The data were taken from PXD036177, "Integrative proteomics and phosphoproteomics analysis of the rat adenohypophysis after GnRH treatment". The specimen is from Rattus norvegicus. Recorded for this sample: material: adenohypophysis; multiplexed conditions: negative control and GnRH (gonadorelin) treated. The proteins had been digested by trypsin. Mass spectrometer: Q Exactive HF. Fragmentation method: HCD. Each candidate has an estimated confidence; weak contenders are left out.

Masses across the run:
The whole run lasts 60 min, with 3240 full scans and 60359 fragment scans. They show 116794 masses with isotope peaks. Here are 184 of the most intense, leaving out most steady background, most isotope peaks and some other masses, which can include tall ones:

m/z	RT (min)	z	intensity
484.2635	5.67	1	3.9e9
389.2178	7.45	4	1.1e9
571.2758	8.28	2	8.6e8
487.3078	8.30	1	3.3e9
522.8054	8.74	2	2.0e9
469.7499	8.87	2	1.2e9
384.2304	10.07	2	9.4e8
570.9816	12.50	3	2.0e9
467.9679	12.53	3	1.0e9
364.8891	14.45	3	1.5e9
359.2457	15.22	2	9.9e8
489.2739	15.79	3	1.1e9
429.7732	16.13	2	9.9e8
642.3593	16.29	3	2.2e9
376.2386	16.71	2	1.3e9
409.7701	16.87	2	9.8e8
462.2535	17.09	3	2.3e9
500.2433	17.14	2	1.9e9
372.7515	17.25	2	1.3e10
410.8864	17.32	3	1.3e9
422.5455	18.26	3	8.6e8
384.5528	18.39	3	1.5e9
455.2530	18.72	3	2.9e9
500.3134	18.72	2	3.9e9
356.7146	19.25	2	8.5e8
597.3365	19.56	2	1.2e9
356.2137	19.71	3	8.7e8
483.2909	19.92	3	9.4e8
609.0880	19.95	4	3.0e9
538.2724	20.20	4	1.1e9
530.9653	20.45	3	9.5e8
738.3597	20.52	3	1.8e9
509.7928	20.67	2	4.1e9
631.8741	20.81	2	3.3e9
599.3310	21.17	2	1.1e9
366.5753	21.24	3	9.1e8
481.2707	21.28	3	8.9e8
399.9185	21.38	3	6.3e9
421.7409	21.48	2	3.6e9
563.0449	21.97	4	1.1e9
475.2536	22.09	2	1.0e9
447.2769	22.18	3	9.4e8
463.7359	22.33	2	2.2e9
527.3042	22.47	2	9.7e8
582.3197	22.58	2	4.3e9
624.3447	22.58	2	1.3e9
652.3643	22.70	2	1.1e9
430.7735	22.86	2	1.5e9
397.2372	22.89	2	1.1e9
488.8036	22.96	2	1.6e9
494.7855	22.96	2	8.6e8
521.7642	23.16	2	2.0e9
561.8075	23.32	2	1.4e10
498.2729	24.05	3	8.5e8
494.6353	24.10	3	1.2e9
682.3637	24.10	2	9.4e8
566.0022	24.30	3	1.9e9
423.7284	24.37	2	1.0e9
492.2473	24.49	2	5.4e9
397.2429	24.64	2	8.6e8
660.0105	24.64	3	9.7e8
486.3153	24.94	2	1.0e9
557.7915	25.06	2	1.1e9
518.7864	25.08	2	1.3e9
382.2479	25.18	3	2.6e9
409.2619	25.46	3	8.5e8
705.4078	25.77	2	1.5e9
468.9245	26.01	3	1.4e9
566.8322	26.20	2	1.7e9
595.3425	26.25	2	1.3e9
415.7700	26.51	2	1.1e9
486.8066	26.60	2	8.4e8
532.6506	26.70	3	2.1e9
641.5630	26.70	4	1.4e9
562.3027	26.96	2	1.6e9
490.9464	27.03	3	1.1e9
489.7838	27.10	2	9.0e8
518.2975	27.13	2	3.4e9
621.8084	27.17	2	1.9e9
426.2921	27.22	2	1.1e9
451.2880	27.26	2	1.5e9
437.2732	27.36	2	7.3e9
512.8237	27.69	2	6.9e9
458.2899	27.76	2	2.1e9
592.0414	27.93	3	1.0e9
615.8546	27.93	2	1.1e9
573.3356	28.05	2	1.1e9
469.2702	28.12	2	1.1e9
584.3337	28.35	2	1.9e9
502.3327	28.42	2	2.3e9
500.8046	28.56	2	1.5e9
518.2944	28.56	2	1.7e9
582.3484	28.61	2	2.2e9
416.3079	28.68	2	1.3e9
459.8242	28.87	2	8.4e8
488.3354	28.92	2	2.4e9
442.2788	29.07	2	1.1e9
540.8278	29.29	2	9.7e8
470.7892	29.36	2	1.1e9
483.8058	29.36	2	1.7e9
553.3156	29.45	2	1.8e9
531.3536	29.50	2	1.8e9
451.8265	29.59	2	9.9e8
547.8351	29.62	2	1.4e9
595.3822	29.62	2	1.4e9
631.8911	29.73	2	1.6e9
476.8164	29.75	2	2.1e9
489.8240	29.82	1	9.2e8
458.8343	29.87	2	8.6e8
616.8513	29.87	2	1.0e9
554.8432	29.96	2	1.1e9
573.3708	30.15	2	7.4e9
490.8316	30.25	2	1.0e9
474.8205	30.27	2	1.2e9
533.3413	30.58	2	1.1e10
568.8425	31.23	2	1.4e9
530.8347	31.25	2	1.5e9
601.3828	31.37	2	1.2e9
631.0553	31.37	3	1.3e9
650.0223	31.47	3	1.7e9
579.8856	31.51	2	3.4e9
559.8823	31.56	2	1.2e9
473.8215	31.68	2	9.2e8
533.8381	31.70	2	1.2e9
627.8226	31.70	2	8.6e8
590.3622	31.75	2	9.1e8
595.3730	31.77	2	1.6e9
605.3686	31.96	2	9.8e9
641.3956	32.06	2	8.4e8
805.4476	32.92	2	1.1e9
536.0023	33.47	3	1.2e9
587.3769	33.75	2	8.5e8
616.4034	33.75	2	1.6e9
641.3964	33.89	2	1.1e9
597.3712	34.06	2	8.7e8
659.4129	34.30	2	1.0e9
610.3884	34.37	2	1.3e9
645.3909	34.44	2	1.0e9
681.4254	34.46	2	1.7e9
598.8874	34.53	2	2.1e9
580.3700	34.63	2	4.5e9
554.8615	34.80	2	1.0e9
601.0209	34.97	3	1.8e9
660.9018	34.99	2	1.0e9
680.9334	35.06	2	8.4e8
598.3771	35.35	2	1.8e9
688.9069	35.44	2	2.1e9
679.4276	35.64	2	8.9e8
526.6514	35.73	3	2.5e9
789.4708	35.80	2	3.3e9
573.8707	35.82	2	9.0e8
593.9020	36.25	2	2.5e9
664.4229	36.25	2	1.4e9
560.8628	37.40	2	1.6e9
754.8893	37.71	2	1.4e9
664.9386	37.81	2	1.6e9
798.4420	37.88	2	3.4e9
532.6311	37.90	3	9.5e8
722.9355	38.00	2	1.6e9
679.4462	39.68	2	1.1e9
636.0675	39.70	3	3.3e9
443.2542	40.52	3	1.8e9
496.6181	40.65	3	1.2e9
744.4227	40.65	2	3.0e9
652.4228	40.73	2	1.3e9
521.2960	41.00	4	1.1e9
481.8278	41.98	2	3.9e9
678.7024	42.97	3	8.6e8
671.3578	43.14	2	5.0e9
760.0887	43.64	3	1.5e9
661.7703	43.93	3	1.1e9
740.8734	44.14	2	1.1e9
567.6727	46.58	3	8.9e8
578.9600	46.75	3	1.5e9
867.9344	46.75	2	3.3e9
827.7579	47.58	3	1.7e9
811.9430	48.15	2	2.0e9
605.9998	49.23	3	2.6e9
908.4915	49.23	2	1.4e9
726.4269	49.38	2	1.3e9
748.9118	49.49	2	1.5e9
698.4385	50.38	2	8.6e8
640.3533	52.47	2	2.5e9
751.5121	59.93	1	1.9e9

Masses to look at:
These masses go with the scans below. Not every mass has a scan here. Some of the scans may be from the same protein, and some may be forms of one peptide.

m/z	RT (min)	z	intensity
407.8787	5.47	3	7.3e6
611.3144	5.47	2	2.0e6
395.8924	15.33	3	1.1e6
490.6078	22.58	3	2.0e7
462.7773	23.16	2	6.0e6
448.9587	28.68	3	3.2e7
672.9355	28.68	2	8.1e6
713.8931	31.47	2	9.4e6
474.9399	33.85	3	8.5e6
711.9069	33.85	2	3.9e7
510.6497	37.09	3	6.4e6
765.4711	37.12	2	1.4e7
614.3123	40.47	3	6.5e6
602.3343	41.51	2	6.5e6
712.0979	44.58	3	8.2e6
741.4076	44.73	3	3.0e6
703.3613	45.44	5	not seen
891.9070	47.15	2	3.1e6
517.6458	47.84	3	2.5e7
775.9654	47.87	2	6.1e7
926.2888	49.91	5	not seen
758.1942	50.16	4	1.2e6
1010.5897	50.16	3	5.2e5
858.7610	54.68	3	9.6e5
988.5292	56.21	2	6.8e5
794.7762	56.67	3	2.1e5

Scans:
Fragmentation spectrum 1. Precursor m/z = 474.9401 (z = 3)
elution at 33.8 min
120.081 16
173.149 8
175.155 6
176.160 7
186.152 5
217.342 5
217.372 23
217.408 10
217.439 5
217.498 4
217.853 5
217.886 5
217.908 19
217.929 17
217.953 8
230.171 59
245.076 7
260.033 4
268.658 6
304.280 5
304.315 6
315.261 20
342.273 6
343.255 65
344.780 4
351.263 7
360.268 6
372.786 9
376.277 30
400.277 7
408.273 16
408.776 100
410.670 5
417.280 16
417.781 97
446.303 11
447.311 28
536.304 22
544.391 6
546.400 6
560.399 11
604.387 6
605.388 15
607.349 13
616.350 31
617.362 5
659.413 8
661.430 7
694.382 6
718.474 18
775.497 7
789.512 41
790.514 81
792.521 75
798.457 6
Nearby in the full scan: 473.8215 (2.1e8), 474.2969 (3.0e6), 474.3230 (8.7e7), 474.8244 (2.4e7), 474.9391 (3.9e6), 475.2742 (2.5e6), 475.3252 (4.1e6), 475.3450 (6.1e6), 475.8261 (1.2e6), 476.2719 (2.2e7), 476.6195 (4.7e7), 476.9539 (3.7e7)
ID: (+229.16)-GLTDLSAC(+57.02)K(+229.16) - 85%; alternatively another sequence or form - 15%
Protein: Nucleolar protein 56 (Nop56, F7FCF9)
Labelled peaks: y1 (376.277), y2 (536.304), y2 2+ (268.658), y3 (607.349), y4 (694.382), b2 (400.277), b4 (616.350), b6-H2O (798.457), cleaved tag (230.171)

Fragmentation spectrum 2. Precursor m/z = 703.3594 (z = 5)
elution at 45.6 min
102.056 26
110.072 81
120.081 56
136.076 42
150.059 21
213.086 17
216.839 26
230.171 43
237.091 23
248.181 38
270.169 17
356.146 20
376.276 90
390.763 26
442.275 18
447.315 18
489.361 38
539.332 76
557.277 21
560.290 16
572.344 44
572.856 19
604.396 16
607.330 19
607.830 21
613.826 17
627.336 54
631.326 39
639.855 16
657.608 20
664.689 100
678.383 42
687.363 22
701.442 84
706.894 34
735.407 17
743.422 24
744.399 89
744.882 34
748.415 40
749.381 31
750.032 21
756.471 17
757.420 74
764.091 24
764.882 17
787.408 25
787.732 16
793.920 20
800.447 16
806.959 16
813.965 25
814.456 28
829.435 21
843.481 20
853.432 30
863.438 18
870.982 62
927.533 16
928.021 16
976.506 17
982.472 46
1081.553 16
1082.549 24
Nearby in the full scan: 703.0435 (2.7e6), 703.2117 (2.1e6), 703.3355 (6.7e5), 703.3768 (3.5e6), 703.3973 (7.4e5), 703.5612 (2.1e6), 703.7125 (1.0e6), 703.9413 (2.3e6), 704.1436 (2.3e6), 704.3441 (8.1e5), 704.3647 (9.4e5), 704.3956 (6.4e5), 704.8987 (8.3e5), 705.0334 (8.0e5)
ID: (+229.16)-SGDAAIVEM(+15.99)VPGK(+229.16)PM(+15.99)C(+57.02)VESFSQYPPLGR - 60%; alternatively another sequence or form - 40%
Protein: Elongation factor 1-alpha 2 (Eef1a2, P62632), if the peptide is right
Labelled peaks: y4 (442.275), y5 (539.332), y5 2+ (270.169), b4 (560.290), b5 (631.326), b7 (843.481), E immonium (102.056), F immonium (120.081), Y immonium (136.076), cleaved tag (230.171)

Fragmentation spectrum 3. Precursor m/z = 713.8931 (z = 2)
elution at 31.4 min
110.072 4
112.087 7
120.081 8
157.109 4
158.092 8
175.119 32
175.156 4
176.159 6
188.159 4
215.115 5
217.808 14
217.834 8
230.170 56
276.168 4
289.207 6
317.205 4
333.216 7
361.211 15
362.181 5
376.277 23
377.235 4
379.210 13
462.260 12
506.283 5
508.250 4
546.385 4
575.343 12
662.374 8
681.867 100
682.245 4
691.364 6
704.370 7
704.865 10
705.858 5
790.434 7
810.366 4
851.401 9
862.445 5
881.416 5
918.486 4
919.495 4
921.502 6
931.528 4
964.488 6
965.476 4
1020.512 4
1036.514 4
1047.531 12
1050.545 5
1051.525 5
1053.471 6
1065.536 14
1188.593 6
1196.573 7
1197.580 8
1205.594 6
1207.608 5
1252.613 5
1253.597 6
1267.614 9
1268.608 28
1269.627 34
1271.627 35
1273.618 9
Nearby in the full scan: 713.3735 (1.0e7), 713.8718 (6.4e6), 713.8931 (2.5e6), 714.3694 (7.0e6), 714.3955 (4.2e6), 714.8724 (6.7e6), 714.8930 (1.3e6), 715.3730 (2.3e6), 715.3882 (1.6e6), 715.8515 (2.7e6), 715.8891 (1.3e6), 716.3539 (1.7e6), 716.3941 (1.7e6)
ID: (+229.16)-FEC(+57.02)GSAGLK(+229.16) - 90%
Protein: Peptide-N(4)-(N-acetyl-beta-glucosaminyl)asparagine amidase (Ngly1, Q5XI55)
Labelled peaks: y1 (376.277), y3 (546.385), y7 (921.502), y8 (1050.545), b1 (377.235), b2 (506.283), b5 (810.366), b6 (881.416), b8 (1051.525), F immonium (120.081), cleaved tag (230.170)
Probable second peptide in the scan: (+229.16)-MTISQQEFGR (2+, m/z 713.37): y1 (175.119), y3 (379.210), b2 (462.260), y4 (508.250), b3 (575.343), b4 (662.374), b5 (790.434), y7 (851.401), y8 (964.488), b7 (1047.531), y9 (1065.536)

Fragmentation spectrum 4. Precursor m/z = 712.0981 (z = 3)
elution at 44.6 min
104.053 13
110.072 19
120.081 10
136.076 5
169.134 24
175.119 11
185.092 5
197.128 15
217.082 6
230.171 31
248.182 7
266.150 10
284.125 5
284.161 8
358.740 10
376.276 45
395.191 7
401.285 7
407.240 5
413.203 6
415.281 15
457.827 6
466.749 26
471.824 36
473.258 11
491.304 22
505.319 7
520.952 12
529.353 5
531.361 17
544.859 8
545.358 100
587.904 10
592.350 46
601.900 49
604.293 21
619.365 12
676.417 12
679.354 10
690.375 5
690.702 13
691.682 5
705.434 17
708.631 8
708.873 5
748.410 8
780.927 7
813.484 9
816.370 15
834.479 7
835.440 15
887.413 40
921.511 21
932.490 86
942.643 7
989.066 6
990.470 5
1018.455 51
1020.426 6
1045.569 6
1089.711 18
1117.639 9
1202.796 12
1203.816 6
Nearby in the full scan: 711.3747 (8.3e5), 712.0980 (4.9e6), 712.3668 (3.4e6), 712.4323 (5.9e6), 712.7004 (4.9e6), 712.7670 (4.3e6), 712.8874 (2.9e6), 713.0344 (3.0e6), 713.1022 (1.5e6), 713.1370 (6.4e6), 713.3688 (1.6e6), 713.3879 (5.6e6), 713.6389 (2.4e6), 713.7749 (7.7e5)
ID: (+229.16)-K(+229.16)EILFIPSENEK(+229.16) - 99%
Protein: Peptide-N(4)-(N-acetyl-beta-glucosaminyl)asparagine amidase (Ngly1, Q5XI55)
Labelled peaks: y1 (376.276), y2 (505.319), y3 (619.365), y4 (748.410), y5 (835.440), y6 (932.490), y6 2+ (466.749), y7 (1045.569), b2 2+ (358.740), b3 2+ (415.281), b4 (942.643), b4 2+ (471.824), b5 (1089.711), b5 2+ (545.358), b6 (1202.796), b6 2+ (601.900), internal PS (185.092), internal SE (217.082), F immonium (120.081), cleaved tag (230.171)

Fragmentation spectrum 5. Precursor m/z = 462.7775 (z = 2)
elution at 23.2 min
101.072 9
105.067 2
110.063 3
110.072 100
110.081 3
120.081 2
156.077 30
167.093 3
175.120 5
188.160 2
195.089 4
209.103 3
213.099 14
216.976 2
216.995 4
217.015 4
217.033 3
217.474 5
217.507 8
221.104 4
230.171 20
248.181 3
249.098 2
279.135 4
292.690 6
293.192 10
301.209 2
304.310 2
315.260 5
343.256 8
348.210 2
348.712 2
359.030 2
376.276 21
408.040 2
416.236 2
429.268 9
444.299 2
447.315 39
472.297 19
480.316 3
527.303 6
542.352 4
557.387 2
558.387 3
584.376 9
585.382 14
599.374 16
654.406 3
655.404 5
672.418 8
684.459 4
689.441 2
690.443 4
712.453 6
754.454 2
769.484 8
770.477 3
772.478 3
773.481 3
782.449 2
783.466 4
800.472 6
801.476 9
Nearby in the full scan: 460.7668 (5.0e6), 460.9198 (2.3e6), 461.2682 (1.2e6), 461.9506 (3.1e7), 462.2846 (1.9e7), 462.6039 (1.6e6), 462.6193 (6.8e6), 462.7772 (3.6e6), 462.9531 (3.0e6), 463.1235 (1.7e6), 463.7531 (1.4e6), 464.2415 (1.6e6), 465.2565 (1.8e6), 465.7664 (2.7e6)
ID: (+229.16)-AQLGLGH - 98%
Protein: Nucleolar protein 56 (Nop56, F7FCF9)
Labelled peaks: y1 (156.077), y2 (213.099), b1 (301.209), b2 (429.268), b3 (542.352), b4 (599.374), b5 (712.453), b6 (769.484), y2-H2O (195.089), a5 (684.459), Q immonium (101.072), H immonium (110.072), cleaved tag (230.171)

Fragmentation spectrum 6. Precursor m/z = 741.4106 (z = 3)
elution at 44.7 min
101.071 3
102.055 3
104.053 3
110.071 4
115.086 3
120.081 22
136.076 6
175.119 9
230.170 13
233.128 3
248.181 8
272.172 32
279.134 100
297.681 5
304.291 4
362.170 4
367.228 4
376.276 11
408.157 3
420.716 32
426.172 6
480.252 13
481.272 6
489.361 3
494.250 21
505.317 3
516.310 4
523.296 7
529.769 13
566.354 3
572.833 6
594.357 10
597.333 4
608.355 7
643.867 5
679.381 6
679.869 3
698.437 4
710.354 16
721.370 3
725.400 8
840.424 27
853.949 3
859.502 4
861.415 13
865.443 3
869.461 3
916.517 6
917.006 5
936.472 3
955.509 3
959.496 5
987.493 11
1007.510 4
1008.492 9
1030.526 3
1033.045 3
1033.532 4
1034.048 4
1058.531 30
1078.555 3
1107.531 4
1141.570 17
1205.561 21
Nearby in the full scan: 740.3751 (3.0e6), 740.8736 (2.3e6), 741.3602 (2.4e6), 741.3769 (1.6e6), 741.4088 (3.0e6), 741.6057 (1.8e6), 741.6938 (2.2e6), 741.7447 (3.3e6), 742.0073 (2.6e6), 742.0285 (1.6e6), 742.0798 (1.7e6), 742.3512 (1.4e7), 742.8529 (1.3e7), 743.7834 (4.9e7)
ID: (+229.16)-K(+229.16)AEEEVAAAYADELVR - 90%
Protein: Ring finger protein 216 (Rnf216, A0ABK0L925)
Labelled peaks: y1 (175.119), y4 (516.310), y7 (865.443), y8 (936.472), y9 (1007.510), y10 (1078.555), b5 2+ (523.296), b6 2+ (572.833), b7 2+ (608.355), b8 2+ (643.867), b9 2+ (679.381), b12 2+ (853.949), E immonium (102.055), Y immonium (136.076), cleaved tag (230.170)

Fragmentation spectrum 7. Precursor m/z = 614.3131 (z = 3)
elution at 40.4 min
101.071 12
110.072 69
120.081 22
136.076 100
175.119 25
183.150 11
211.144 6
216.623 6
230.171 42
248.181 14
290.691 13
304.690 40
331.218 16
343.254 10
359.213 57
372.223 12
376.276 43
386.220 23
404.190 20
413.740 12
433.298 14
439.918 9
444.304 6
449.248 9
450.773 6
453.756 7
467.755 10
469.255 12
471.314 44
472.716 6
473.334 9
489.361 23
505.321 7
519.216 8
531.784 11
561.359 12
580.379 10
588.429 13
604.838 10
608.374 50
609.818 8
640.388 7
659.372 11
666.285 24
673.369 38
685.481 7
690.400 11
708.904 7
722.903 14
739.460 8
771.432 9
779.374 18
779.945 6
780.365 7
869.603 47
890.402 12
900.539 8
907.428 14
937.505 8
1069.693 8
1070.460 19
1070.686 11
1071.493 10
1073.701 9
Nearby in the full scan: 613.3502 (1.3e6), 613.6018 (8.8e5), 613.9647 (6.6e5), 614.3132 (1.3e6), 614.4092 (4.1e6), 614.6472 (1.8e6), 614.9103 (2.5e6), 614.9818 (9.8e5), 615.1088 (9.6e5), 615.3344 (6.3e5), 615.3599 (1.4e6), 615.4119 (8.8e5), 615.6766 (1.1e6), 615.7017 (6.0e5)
ID: (+229.16)-IQHYYQLFDNDR - 99%
Protein: Nuclear transport factor 2 (Nutf2, P61972)
Labelled peaks: y1 (175.119), y3 (404.190), y4 (519.216), y5 (666.285), y6 (779.374), y7 (907.428), b1 (343.254), b2 (471.314), b3 (608.374), b3 2+ (304.690), b4 (771.432), b4 2+ (386.220), b5 2+ (467.755), b6 2+ (531.784), y7-NH3 (890.402), a3 (580.379), Q immonium (101.071), H immonium (110.072), F immonium (120.081), Y immonium (136.076), cleaved tag (230.171)

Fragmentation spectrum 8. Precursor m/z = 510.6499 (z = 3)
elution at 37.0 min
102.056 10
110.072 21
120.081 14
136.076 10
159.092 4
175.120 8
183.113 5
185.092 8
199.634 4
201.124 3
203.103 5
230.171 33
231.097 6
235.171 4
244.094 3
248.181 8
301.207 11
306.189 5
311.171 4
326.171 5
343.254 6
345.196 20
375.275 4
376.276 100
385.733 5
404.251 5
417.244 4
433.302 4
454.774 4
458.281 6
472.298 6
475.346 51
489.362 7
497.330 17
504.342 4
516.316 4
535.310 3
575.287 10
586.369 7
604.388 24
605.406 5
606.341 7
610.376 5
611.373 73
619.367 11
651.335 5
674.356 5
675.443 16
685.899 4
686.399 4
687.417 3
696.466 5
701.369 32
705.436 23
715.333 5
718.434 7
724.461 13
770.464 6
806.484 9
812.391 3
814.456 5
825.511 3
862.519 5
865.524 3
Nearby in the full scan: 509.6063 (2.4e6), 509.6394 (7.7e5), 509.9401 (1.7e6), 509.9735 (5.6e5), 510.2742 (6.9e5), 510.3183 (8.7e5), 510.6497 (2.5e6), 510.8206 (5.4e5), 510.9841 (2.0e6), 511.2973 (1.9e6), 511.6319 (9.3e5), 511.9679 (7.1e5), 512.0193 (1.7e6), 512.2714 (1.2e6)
ID: (+229.16)-APVNITTEVK(+229.16) - 99%
Protein: Elongation factor 1-alpha 2 (Eef1a2, P62632)
Labelled peaks: y1 (376.276), y2 (475.346), y3 (604.388), y4 (705.436), y5 (806.484), b1 (301.207), b3 (497.330), b4 (611.373), b5 (724.461), b6 (825.511), a5 (696.466), internal TT-H2O (185.092), internal TT (203.103), internal TE (231.097), internal PVN (311.171), E immonium (102.056), cleaved tag (230.171)

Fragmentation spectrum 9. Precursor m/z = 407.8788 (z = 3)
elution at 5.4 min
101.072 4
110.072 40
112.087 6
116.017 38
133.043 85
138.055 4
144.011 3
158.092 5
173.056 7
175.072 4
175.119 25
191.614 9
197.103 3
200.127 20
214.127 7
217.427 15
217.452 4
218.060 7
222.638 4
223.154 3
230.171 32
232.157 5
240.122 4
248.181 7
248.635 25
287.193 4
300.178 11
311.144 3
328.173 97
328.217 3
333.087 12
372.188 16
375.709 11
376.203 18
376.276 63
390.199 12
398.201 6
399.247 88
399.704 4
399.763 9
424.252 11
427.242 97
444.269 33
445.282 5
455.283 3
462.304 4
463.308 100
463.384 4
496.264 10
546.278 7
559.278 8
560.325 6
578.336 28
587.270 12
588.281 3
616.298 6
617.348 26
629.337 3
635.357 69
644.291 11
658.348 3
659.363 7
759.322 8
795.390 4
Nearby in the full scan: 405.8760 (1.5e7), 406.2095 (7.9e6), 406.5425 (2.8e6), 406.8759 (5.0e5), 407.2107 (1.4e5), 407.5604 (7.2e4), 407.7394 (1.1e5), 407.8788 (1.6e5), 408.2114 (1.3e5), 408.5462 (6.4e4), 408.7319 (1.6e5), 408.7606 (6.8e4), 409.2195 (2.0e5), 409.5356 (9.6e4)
ID: RGNVC(+57.02)GDSK(+229.16) - 99%
Protein: Elongation factor 1-alpha 2 (Eef1a2, P62632)
Labelled peaks: y1 (376.276), y2 (463.308), y2 2+ (232.157), y3 (578.336), y4 (635.357), y5 (795.390), y5 2+ (398.201), b2 (214.127), b3 (328.173), b4 (427.242), b5 (587.270), b6 (644.291), b7 (759.322), y2-H2O 2+ (223.154), y3-H2O (560.325), y4-H2O (617.348), b2-NH3 (197.103), b3-NH3 (311.144), a3 (300.178), a4 (399.247), a5 (559.278), a6 (616.298), internal GD (173.056), internal C(+57.02)G (218.060), internal C(+57.02)GD (333.087), R-NH3 immonium (112.087), C(cam) immonium (133.043), cleaved tag (230.171)

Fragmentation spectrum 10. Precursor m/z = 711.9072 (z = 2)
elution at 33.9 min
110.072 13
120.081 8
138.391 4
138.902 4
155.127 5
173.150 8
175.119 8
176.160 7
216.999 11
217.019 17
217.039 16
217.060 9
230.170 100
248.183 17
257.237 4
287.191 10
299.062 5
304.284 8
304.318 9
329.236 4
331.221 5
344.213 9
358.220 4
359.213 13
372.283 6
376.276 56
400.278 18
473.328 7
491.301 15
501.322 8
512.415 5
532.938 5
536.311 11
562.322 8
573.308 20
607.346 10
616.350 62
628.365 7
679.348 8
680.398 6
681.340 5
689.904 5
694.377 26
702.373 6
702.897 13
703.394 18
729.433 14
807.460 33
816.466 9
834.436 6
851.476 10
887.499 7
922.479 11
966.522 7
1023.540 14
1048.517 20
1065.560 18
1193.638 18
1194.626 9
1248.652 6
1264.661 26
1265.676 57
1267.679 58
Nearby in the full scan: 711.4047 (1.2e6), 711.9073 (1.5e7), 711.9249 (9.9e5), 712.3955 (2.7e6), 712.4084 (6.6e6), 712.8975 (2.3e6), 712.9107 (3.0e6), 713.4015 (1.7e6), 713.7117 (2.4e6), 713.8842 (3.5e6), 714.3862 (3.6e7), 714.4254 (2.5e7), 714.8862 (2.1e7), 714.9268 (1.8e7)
Same neutral mass as scan 1, in a different charge state and at about the same time. The peaks in common include scan 1's b2, b4, y1, y2, y3 and y4.
ID: (+229.16)-GLTDLSAC(+57.02)K(+229.16) - 99%
Protein: Nucleolar protein 56 (Nop56, F7FCF9)
Labelled peaks: y1 (376.276), y2 (536.311), y3 (607.346), y4 (694.377), y5 (807.460), y6 (922.479), y7 (1023.540), b1 (287.191), b2 (400.278), b3 (501.322), b4 (616.350), b5 (729.433), b6 (816.466), b7 (887.499), a2 (372.283), a3 (473.328), precursor-H2O 2+ (702.897), precursor-NH3 2+ (703.394), cleaved tag (230.170)

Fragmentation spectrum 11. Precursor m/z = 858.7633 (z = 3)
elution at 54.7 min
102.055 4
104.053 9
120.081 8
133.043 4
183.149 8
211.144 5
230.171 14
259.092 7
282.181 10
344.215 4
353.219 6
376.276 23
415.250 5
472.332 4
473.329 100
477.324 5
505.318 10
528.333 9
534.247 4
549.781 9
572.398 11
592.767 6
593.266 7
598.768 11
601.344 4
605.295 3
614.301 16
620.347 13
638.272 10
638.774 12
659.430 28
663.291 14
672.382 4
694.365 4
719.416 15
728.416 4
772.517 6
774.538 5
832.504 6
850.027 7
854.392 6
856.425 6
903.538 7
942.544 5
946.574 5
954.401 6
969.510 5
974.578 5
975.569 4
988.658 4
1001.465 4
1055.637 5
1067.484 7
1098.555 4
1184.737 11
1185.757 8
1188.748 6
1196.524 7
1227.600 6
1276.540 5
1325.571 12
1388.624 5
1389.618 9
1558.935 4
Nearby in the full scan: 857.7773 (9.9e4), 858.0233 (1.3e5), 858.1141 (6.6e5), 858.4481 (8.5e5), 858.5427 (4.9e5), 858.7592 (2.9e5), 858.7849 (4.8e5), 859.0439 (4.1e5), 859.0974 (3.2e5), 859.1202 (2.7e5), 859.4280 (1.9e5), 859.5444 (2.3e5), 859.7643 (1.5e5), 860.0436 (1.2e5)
ID: (+229.16)-EELAS(+79.97)DLEEMATSSISVPK(+229.16) - 98%
Protein: Nucleolar protein 56 (Nop56, F7FCF9)
Labelled peaks: y1 (376.276), y2 (473.329), y3 (572.398), y4 (659.430), y5 (772.517), y7 (946.574), b3 (601.344), b4 (672.382), b6 (954.401), b7 (1067.484), b8 (1196.524), b9 (1325.571), b6-H3PO4 (856.425), b7-H3PO4 (969.510), b8-H3PO4 (1098.555), b9-H3PO4 (1227.600), internal EE (259.092), E immonium (102.055), M immonium (104.053), cleaved tag (230.171)

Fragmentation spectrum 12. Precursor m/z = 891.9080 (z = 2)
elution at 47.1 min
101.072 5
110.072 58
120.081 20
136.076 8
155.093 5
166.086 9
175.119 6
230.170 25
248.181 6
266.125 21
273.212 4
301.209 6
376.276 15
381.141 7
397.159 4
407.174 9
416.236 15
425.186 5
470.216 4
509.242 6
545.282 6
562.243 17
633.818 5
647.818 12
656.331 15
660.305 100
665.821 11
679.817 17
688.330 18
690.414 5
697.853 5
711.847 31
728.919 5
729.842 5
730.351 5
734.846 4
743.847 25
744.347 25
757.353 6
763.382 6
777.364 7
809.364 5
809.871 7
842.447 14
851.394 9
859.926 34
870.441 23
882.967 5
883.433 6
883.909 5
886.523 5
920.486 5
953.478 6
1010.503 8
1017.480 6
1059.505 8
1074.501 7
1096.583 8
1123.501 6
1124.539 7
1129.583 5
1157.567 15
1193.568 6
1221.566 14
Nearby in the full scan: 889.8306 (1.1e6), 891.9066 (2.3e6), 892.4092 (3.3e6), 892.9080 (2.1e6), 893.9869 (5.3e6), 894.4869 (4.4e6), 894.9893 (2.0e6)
ID: (+229.16)-ADEDPIM(+15.99)GFHQMF - 99%
Protein: Nuclear transport factor 2 (Nutf2, P61972)
Labelled peaks: y1 (166.086), y3 (425.186), y4 (562.243), y9 (1123.501), b1 (301.209), b2 (416.236), b3 (545.282), b4 (660.305), b5 (757.353), b6 (870.441), b7 (1017.480), b8 (1074.501), b9 (1221.566), b10 2+ (679.817), b11 2+ (743.847), b12 2+ (809.364), y3-H2O (407.174), y9-CH4SO (1059.505), b7-CH4SO (953.478), b8-CH4SO (1010.503), b9-CH4SO (1157.567), b11-H2O 2+ (734.846), a1 (273.212), a6 (842.447), a9 (1193.568), internal HQ (266.125), internal GFHQ (470.216), Q immonium (101.072), H immonium (110.072), F immonium (120.081), cleaved tag (230.170), b11 2+ isotope (744.347), b12 2+ isotope (809.871)

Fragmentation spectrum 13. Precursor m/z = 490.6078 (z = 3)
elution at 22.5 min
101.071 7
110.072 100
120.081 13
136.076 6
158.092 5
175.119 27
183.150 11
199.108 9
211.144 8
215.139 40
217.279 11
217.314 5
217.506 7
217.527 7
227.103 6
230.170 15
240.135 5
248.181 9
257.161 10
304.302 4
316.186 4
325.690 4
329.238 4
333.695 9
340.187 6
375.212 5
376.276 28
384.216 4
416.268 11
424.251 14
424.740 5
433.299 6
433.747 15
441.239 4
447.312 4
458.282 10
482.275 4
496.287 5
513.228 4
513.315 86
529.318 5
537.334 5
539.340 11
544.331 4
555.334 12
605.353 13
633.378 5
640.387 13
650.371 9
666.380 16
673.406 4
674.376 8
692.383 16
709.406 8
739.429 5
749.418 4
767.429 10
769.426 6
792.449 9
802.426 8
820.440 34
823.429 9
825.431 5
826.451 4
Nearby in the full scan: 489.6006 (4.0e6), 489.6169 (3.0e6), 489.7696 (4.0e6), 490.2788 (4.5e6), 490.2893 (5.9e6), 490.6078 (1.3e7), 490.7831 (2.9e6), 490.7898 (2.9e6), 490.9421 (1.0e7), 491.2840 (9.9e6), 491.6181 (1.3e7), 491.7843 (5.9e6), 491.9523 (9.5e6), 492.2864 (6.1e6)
ID: (+229.16)-VEFSQHPAAVR - 99%
Protein: Peptide-N(4)-(N-acetyl-beta-glucosaminyl)asparagine amidase (Ngly1, Q5XI55)
Labelled peaks: y1 (175.119), y5 (513.315), y5 2+ (257.161), y6 (650.371), y6 2+ (325.690), b1 (329.238), b2 (458.282), b3 (605.353), b4 (692.383), b5 (820.440), y1-NH3 (158.092), y5-NH3 (496.287), b4-H2O (674.376), b5-H2O (802.426), a5 (792.449), internal PAA (240.135), Q immonium (101.071), H immonium (110.072), F immonium (120.081), cleaved tag (230.170)

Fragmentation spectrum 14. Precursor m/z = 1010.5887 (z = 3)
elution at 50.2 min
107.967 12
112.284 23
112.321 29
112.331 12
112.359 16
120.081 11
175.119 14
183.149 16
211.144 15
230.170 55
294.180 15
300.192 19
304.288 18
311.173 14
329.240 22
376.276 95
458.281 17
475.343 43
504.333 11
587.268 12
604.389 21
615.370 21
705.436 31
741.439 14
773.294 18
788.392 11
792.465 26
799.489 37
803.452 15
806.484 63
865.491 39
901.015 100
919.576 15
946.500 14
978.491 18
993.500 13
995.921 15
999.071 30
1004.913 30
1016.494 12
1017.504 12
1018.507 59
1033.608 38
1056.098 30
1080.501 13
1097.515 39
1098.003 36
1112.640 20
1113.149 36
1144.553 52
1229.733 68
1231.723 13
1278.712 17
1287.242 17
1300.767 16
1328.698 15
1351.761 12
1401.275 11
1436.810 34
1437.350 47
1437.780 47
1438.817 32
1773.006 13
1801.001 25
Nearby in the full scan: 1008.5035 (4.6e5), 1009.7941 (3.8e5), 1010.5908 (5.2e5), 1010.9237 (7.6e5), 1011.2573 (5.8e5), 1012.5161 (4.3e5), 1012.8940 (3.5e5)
Against scan 8, this peptide measures about 1499.82 Da heavier. Shared peaks include scan 8's y1, y2, y3, y4 and y5. Moved by the same mass: scan 8's b1 to 1801.001 (b15 here).
ID: (+229.16)-VETGILRPGMVVTFAPVNITTEVK(+229.16) - 99%
Protein: Elongation factor 1-alpha 2 (Eef1a2, P62632)
Labelled peaks: y1 (376.276), y2 (475.343), y3 (604.389), y4 (705.436), y5 (806.484), y6 (919.576), y7 (1033.608), y9 (1229.733), y9 2+ (615.370), y10 (1300.767), b1 (329.240), b2 (458.281), b12 2+ (741.439), b14 2+ (865.491), b15 (1801.001), b15 2+ (901.015), b17 2+ (999.071), b18 2+ (1056.098), b19 2+ (1112.640), y3-NH3 2+ (294.180), precursor-NH3 3+ (1004.913), internal VVT (300.192), internal PVN (311.173), F immonium (120.081), cleaved tag (230.170), b19 2+ isotope (1113.149)

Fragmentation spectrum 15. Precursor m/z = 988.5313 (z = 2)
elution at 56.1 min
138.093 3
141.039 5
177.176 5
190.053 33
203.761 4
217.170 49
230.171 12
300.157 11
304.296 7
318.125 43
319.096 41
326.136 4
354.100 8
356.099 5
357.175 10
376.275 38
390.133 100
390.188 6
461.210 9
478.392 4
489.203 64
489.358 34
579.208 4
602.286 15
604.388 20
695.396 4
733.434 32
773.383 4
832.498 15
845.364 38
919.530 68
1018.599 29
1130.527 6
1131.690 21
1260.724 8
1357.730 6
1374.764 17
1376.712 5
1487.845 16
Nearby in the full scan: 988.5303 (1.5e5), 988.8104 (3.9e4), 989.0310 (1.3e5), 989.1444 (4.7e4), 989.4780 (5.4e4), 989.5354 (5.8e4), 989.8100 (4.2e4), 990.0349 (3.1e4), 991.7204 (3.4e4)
ID: (+42.01)-M(+15.99)EAVLNELVSVEDLK(+229.16) - 99%
Protein: Mitochondrial fission 1 protein (Fis1, P84817)
Labelled peaks: y1 (376.275), y2 (489.358), y3 (604.388), y4 (733.434), y5 (832.498), y6 (919.530), y7 (1018.599), y8 (1131.690), y9 (1260.724), y10 (1374.764), y11 (1487.845), b1 (190.053), b2 (319.096), b3 (390.133), b4 (489.203), b5 (602.286), b7 (845.364), y10-NH3 (1357.730), b3-CH4SO (326.136), internal EAV (300.157), internal LNE (357.175), cleaved tag (230.171)

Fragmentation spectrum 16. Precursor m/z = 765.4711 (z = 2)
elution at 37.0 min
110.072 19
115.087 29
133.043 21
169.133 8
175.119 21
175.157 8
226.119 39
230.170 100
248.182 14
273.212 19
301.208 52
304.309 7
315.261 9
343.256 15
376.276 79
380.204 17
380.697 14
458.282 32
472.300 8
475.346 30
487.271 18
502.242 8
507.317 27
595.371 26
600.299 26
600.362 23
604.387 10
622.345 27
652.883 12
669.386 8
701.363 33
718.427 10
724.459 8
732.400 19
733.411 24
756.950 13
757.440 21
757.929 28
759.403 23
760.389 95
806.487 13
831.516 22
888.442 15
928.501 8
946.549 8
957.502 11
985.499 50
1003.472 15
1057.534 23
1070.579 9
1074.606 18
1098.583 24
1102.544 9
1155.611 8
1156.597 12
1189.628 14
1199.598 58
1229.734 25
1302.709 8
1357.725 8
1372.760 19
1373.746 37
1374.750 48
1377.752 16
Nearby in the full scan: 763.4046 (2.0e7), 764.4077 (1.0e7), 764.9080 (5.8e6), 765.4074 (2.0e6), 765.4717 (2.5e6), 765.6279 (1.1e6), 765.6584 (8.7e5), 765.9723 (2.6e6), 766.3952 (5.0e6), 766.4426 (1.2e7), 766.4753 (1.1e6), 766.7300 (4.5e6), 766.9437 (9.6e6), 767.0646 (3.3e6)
The same neutral mass as scan 8, at another charge and at about the same time. Shared peaks include scan 8's b1, b5, y1, y2, y3 and y5.
ID: (+229.16)-APVNITTEVK(+229.16) - 99%
Protein: Elongation factor 1-alpha 2 (Eef1a2, P62632)
Labelled peaks: y1 (376.276), y2 (475.346), y3 (604.387), y5 (806.487), y9 (1229.734), b1 (301.208), b5 (724.459), a1 (273.212), cleaved tag (230.170)

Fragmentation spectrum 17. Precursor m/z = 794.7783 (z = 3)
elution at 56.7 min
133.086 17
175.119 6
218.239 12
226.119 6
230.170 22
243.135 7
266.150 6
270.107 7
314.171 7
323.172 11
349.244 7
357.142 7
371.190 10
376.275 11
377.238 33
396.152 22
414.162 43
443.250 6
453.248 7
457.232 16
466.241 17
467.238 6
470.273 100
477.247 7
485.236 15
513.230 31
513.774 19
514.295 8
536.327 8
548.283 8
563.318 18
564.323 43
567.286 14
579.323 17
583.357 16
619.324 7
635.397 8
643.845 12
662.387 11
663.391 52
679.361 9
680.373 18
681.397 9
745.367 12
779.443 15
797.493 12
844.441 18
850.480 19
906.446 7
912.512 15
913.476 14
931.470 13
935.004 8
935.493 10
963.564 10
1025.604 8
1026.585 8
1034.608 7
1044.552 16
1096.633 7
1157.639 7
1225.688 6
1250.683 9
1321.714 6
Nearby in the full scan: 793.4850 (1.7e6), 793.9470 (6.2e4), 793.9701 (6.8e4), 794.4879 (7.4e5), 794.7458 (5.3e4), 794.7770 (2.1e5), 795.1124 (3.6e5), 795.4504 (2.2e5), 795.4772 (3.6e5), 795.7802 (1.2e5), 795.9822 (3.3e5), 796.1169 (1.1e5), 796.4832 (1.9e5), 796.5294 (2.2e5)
ID: (+229.16)-EGNASGVSLLEALDTILPPTR - 99%
Protein: Elongation factor 1-alpha 2 (Eef1a2, P62632)
Labelled peaks: y1 (175.119), y4 (470.273), y5 (583.357), y7 (797.493), y8 (912.512), y9 (1025.604), y10 (1096.633), y11 (1225.688), b6 (745.367), b7 (844.441), b8 (931.470), b9 (1044.552), b10 (1157.639), y4-NH3 (453.248), internal LEA (314.171), internal SLLE (443.250), cleaved tag (230.170)

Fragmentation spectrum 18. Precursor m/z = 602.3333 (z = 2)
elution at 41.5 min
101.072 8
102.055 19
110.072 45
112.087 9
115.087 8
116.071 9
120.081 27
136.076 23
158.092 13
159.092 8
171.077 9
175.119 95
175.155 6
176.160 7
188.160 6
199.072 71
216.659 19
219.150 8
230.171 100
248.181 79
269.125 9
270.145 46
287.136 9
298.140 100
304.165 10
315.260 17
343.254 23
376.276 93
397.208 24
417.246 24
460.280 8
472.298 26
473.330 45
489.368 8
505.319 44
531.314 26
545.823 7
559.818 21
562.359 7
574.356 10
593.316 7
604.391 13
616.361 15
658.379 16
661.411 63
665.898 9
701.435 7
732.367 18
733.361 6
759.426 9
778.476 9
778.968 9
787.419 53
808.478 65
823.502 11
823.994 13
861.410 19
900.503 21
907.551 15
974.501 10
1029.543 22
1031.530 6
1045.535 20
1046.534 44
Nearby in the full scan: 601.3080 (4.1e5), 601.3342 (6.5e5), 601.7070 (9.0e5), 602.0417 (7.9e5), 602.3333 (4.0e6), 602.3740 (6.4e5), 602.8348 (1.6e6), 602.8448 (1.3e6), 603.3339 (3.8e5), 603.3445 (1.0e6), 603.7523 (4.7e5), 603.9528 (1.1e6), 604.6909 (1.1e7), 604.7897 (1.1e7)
ID: (+229.16)-IEWELER - 99%
Protein: IQ motif and SEC7 domain-containing protein 3 (Iqsec3, Q76M68)
Labelled peaks: y1 (175.119), y2 (304.165), y3 (417.246), y5 (732.367), y6 (861.410), b1 (343.254), b2 (472.298), b3 (658.379), b4 (787.419), b5 (900.503), b6 (1029.543), y1-NH3 (158.092), y2-NH3 (287.136), a1 (315.260), a4 (759.426), E immonium (102.055), R-NH3 immonium (112.087), W immonium (159.092), cleaved tag (230.171)

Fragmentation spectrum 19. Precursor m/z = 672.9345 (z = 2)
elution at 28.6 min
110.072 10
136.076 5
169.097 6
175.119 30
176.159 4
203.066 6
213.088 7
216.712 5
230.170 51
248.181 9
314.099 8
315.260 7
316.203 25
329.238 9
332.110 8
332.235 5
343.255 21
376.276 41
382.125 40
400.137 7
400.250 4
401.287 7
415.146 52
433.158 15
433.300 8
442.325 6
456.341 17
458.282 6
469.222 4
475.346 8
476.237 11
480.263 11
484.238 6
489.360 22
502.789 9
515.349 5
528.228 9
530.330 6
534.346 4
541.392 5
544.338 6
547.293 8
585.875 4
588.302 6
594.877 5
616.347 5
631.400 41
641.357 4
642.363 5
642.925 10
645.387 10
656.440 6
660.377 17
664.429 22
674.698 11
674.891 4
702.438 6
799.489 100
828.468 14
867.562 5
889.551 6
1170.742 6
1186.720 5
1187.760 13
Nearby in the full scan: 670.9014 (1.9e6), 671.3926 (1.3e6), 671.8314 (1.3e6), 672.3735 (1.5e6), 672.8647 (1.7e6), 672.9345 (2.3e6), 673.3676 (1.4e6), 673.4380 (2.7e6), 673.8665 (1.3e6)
ID: (+229.16)-VK(+229.16)EELLR - 75%; alternatively another sequence or form - 25%
Protein: Peptide-N(4)-(N-acetyl-beta-glucosaminyl)asparagine amidase (Ngly1, Q5XI55), if the peptide is right
Labelled peaks: y1 (175.119), y3 (401.287), y4 (530.330), b1 (329.238), b6 (1170.742), b6 2+ (585.875), y5-H2O (641.357), cleaved tag (230.170)

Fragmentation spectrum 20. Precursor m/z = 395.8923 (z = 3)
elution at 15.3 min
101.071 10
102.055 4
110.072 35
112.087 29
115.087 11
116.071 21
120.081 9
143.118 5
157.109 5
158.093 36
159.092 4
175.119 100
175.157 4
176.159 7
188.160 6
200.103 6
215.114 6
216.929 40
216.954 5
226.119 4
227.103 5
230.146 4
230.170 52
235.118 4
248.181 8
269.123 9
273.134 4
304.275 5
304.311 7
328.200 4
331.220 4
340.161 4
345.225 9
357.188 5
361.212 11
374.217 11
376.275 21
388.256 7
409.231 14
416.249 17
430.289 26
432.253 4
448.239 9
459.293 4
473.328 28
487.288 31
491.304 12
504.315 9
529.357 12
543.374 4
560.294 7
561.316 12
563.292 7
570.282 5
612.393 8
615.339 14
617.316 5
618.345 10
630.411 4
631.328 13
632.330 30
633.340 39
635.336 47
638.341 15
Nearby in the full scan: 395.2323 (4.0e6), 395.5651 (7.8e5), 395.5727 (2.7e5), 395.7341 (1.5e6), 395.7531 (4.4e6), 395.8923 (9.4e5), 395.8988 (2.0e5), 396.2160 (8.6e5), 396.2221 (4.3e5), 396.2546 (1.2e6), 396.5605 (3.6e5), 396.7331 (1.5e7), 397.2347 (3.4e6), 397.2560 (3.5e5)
ID: (+229.16)-TVLSM(+15.99)PHR - 95%
Protein: IQ motif and SEC7 domain-containing protein 3 (Iqsec3, Q76M68)
Labelled peaks: y1 (175.119), y3 (409.231), b1 (331.220), b2 (430.289), b3 (543.374), b4 (630.411), y1-H2O (157.109), y1-NH3 (158.093), b4-H2O (612.393), H immonium (110.072), R-NH3 immonium (112.087), cleaved tag (230.170)

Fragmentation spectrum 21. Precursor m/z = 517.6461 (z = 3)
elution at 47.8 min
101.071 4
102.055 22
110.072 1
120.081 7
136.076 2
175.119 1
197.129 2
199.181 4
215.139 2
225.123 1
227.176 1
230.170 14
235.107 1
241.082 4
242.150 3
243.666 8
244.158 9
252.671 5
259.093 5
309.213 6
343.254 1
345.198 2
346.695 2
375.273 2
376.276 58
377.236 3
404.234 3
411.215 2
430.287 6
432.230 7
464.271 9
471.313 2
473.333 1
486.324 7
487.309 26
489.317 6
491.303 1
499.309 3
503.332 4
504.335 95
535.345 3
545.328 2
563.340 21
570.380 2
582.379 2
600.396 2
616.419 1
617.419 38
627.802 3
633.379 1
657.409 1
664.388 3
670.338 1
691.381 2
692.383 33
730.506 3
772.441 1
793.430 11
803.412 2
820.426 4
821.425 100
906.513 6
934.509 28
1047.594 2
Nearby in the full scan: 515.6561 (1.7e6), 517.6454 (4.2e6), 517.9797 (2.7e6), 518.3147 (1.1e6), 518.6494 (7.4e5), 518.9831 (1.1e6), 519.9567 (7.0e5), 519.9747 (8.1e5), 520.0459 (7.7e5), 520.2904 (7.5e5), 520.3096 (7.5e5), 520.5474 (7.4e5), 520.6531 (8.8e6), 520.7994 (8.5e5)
ID: (+229.16)-FSVEEIIQK(+229.16) - 99%
Protein: Latexin (Lxn, Q64361)
Labelled peaks: y1 (376.276), y2 (504.335), y2 2+ (252.671), y3 (617.419), y3 2+ (309.213), y4 (730.506), b1 (377.236), b2 (464.271), b3 (563.340), b4 (692.383), b5 (821.425), b6 (934.509), b7 (1047.594), y2-H2O (486.324), y2-NH3 (487.309), y2-NH3 2+ (244.158), y3-NH3 (600.396), b3-H2O (545.328), b5-H2O (803.412), a3 (535.345), a4 (664.388), a5 (793.430), a6 (906.513), internal II-CO (199.181), internal II (227.176), internal EE-H2O (241.082), internal IQ (242.150), internal EE (259.093), Q immonium (101.071), E immonium (102.055), F immonium (120.081), cleaved tag (230.170)

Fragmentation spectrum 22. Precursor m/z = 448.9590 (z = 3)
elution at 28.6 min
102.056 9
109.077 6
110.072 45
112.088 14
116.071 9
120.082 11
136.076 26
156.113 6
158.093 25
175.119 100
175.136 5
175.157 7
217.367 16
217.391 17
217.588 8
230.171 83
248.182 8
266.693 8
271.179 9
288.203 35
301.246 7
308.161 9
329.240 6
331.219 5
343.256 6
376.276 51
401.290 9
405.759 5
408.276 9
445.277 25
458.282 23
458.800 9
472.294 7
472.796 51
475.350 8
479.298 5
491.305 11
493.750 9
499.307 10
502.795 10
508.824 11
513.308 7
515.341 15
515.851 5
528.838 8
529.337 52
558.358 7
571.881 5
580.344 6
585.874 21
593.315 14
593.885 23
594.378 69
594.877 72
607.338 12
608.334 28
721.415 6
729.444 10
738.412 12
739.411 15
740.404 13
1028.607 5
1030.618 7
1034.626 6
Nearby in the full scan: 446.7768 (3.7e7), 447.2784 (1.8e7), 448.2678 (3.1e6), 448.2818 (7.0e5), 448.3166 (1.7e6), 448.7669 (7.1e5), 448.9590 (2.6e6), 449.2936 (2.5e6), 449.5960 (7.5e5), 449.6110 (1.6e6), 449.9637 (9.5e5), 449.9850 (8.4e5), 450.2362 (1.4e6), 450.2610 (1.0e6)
ID: (+229.16)-VK(+229.16)EELLR - 95%
Protein: Peptide-N(4)-(N-acetyl-beta-glucosaminyl)asparagine amidase (Ngly1, Q5XI55)
Labelled peaks: y1 (175.119), y2 (288.203), y3 (401.290), y6 2+ (508.824), b1 (329.240), b3 2+ (408.276), b4 2+ (472.796), b5 2+ (529.337), b6 2+ (585.874), y1-NH3 (158.093), y2-NH3 (271.179), y4-NH3 (513.308), a1 (301.246), E immonium (102.056), R-NH3 immonium (112.088), cleaved tag (230.171)

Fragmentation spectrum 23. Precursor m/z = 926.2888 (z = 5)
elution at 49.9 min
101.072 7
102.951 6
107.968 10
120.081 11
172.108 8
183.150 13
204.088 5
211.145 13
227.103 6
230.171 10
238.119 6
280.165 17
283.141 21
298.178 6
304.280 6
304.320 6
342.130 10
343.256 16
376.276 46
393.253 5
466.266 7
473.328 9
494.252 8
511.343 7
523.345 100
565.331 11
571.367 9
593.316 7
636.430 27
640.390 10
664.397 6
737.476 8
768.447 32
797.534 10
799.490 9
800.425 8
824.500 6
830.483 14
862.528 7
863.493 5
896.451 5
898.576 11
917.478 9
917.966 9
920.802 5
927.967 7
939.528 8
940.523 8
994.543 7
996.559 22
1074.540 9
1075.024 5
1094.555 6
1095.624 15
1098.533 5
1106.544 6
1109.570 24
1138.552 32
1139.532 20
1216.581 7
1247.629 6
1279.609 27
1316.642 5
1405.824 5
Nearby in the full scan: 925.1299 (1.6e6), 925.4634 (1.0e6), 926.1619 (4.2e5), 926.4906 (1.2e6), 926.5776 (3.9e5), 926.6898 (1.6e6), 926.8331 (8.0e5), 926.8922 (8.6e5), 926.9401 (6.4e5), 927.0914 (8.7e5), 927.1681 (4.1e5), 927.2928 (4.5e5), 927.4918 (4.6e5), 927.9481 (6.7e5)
ID: (+229.16)-LPAEQPEDPTGLM(+15.99)QHSGNQPGQPLSLPSAPLVVGDSTIFK(+229.16) - 90%
Protein: Peptide-N(4)-(N-acetyl-beta-glucosaminyl)asparagine amidase (Ngly1, Q5XI55)
Labelled peaks: y1 (376.276), y2 (523.345), y3 (636.430), y4 (737.476), y5 (824.500), y6 (939.528), y7 (996.559), y8 (1095.624), y14 2+ (830.483), b1 (343.256), b3 (511.343), b4 (640.390), b5 (768.447), b7 (994.543), b8 (1109.570), b19 2+ (1138.552), b22 2+ (1279.609), internal PL-CO (183.150), internal PL (211.145), internal PE (227.103), internal PLS-H2O (280.165), internal QPG (283.141), internal PLS (298.178), internal PED (342.130), internal PSAPL (466.266), Q immonium (101.072), F immonium (120.081), cleaved tag (230.171), y6 isotope (940.523)

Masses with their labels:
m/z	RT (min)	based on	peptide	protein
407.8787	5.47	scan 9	RGNVC(+57.02)GDSK(+229.16)	Eef1a2
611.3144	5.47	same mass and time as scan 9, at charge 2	RGNVC(+57.02)GDSK(+229.16)	Eef1a2
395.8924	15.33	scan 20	(+229.16)-TVLSM(+15.99)PHR	Iqsec3
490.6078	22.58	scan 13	(+229.16)-VEFSQHPAAVR	Ngly1
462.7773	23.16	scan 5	(+229.16)-AQLGLGH	Nop56
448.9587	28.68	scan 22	(+229.16)-VK(+229.16)EELLR	Ngly1
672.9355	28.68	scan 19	(+229.16)-VK(+229.16)EELLR (uncertain)	Ngly1, if the peptide is right
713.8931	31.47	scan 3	(+229.16)-FEC(+57.02)GSAGLK(+229.16)	Ngly1
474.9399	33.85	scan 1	(+229.16)-GLTDLSAC(+57.02)K(+229.16)	Nop56
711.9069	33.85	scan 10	(+229.16)-GLTDLSAC(+57.02)K(+229.16)	Nop56
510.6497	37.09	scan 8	(+229.16)-APVNITTEVK(+229.16)	Eef1a2
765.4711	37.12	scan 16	(+229.16)-APVNITTEVK(+229.16)	Eef1a2
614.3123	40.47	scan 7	(+229.16)-IQHYYQLFDNDR	Nutf2
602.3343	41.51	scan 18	(+229.16)-IEWELER	Iqsec3
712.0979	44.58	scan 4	(+229.16)-K(+229.16)EILFIPSENEK(+229.16)	Ngly1
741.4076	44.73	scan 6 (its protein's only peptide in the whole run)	(+229.16)-K(+229.16)AEEEVAAAYADELVR	Rnf216 (rests on one peptide)
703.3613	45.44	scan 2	(+229.16)-SGDAAIVEM(+15.99)VPGK(+229.16)PM(+15.99)C(+57.02)VESFSQYPPLGR (uncertain)	Eef1a2, if the peptide is right
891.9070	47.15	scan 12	(+229.16)-ADEDPIM(+15.99)GFHQMF	Nutf2
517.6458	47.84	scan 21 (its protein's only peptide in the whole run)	(+229.16)-FSVEEIIQK(+229.16)	Lxn (rests on one peptide)
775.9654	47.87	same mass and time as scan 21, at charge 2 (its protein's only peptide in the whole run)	(+229.16)-FSVEEIIQK(+229.16)	Lxn (rests on one peptide)
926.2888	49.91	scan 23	(+229.16)-LPAEQPEDPTGLM(+15.99)QHSGNQPGQPLSLPSAPLVVGDSTIFK(+229.16)	Ngly1
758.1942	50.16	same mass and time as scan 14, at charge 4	(+229.16)-VETGILRPGMVVTFAPVNITTEVK(+229.16)	Eef1a2
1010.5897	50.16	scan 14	(+229.16)-VETGILRPGMVVTFAPVNITTEVK(+229.16)	Eef1a2
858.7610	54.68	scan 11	(+229.16)-EELAS(+79.97)DLEEMATSSISVPK(+229.16)	Nop56
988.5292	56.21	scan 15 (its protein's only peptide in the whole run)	(+42.01)-M(+15.99)EAVLNELVSVEDLK(+229.16)	Fis1 (rests on one peptide)
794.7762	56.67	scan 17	(+229.16)-EGNASGVSLLEALDTILPPTR	Eef1a2

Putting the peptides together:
- Scans 1, 5, 10 and 11: 3 peptides of Nucleolar protein 56 (Nop56, F7FCF9). These scans cover residues 135-150 and 513-531 of its 588 residues.
- Scans 3, 4, 13, 22 and 23: 5 peptides of Peptide-N(4)-(N-acetyl-beta-glucosaminyl)asparagine amidase (Ngly1, Q5XI55). These scans cover residues 120-170, 402-408, 474-485 and 552-560 of its 651 residues. Scan 19 may belong here too.
- Scans 7 and 12: 2 peptides of Nuclear transport factor 2 (Nutf2, P61972). These scans cover residues 15-26 and 91-103 of its 127 residues.
- Scans 8, 9, 14, 16 and 17: 4 peptides of Elongation factor 1-alpha 2 (Eef1a2, P62632). These scans cover residues 220-240, 267-290 and 322-330 of its 463 residues. Scan 2 may belong here too.
- Scans 18 and 20: 2 peptides of IQ motif and SEC7 domain-containing protein 3 (Iqsec3, Q76M68). These scans cover residues 863-870 and 991-997 of its 1194 residues.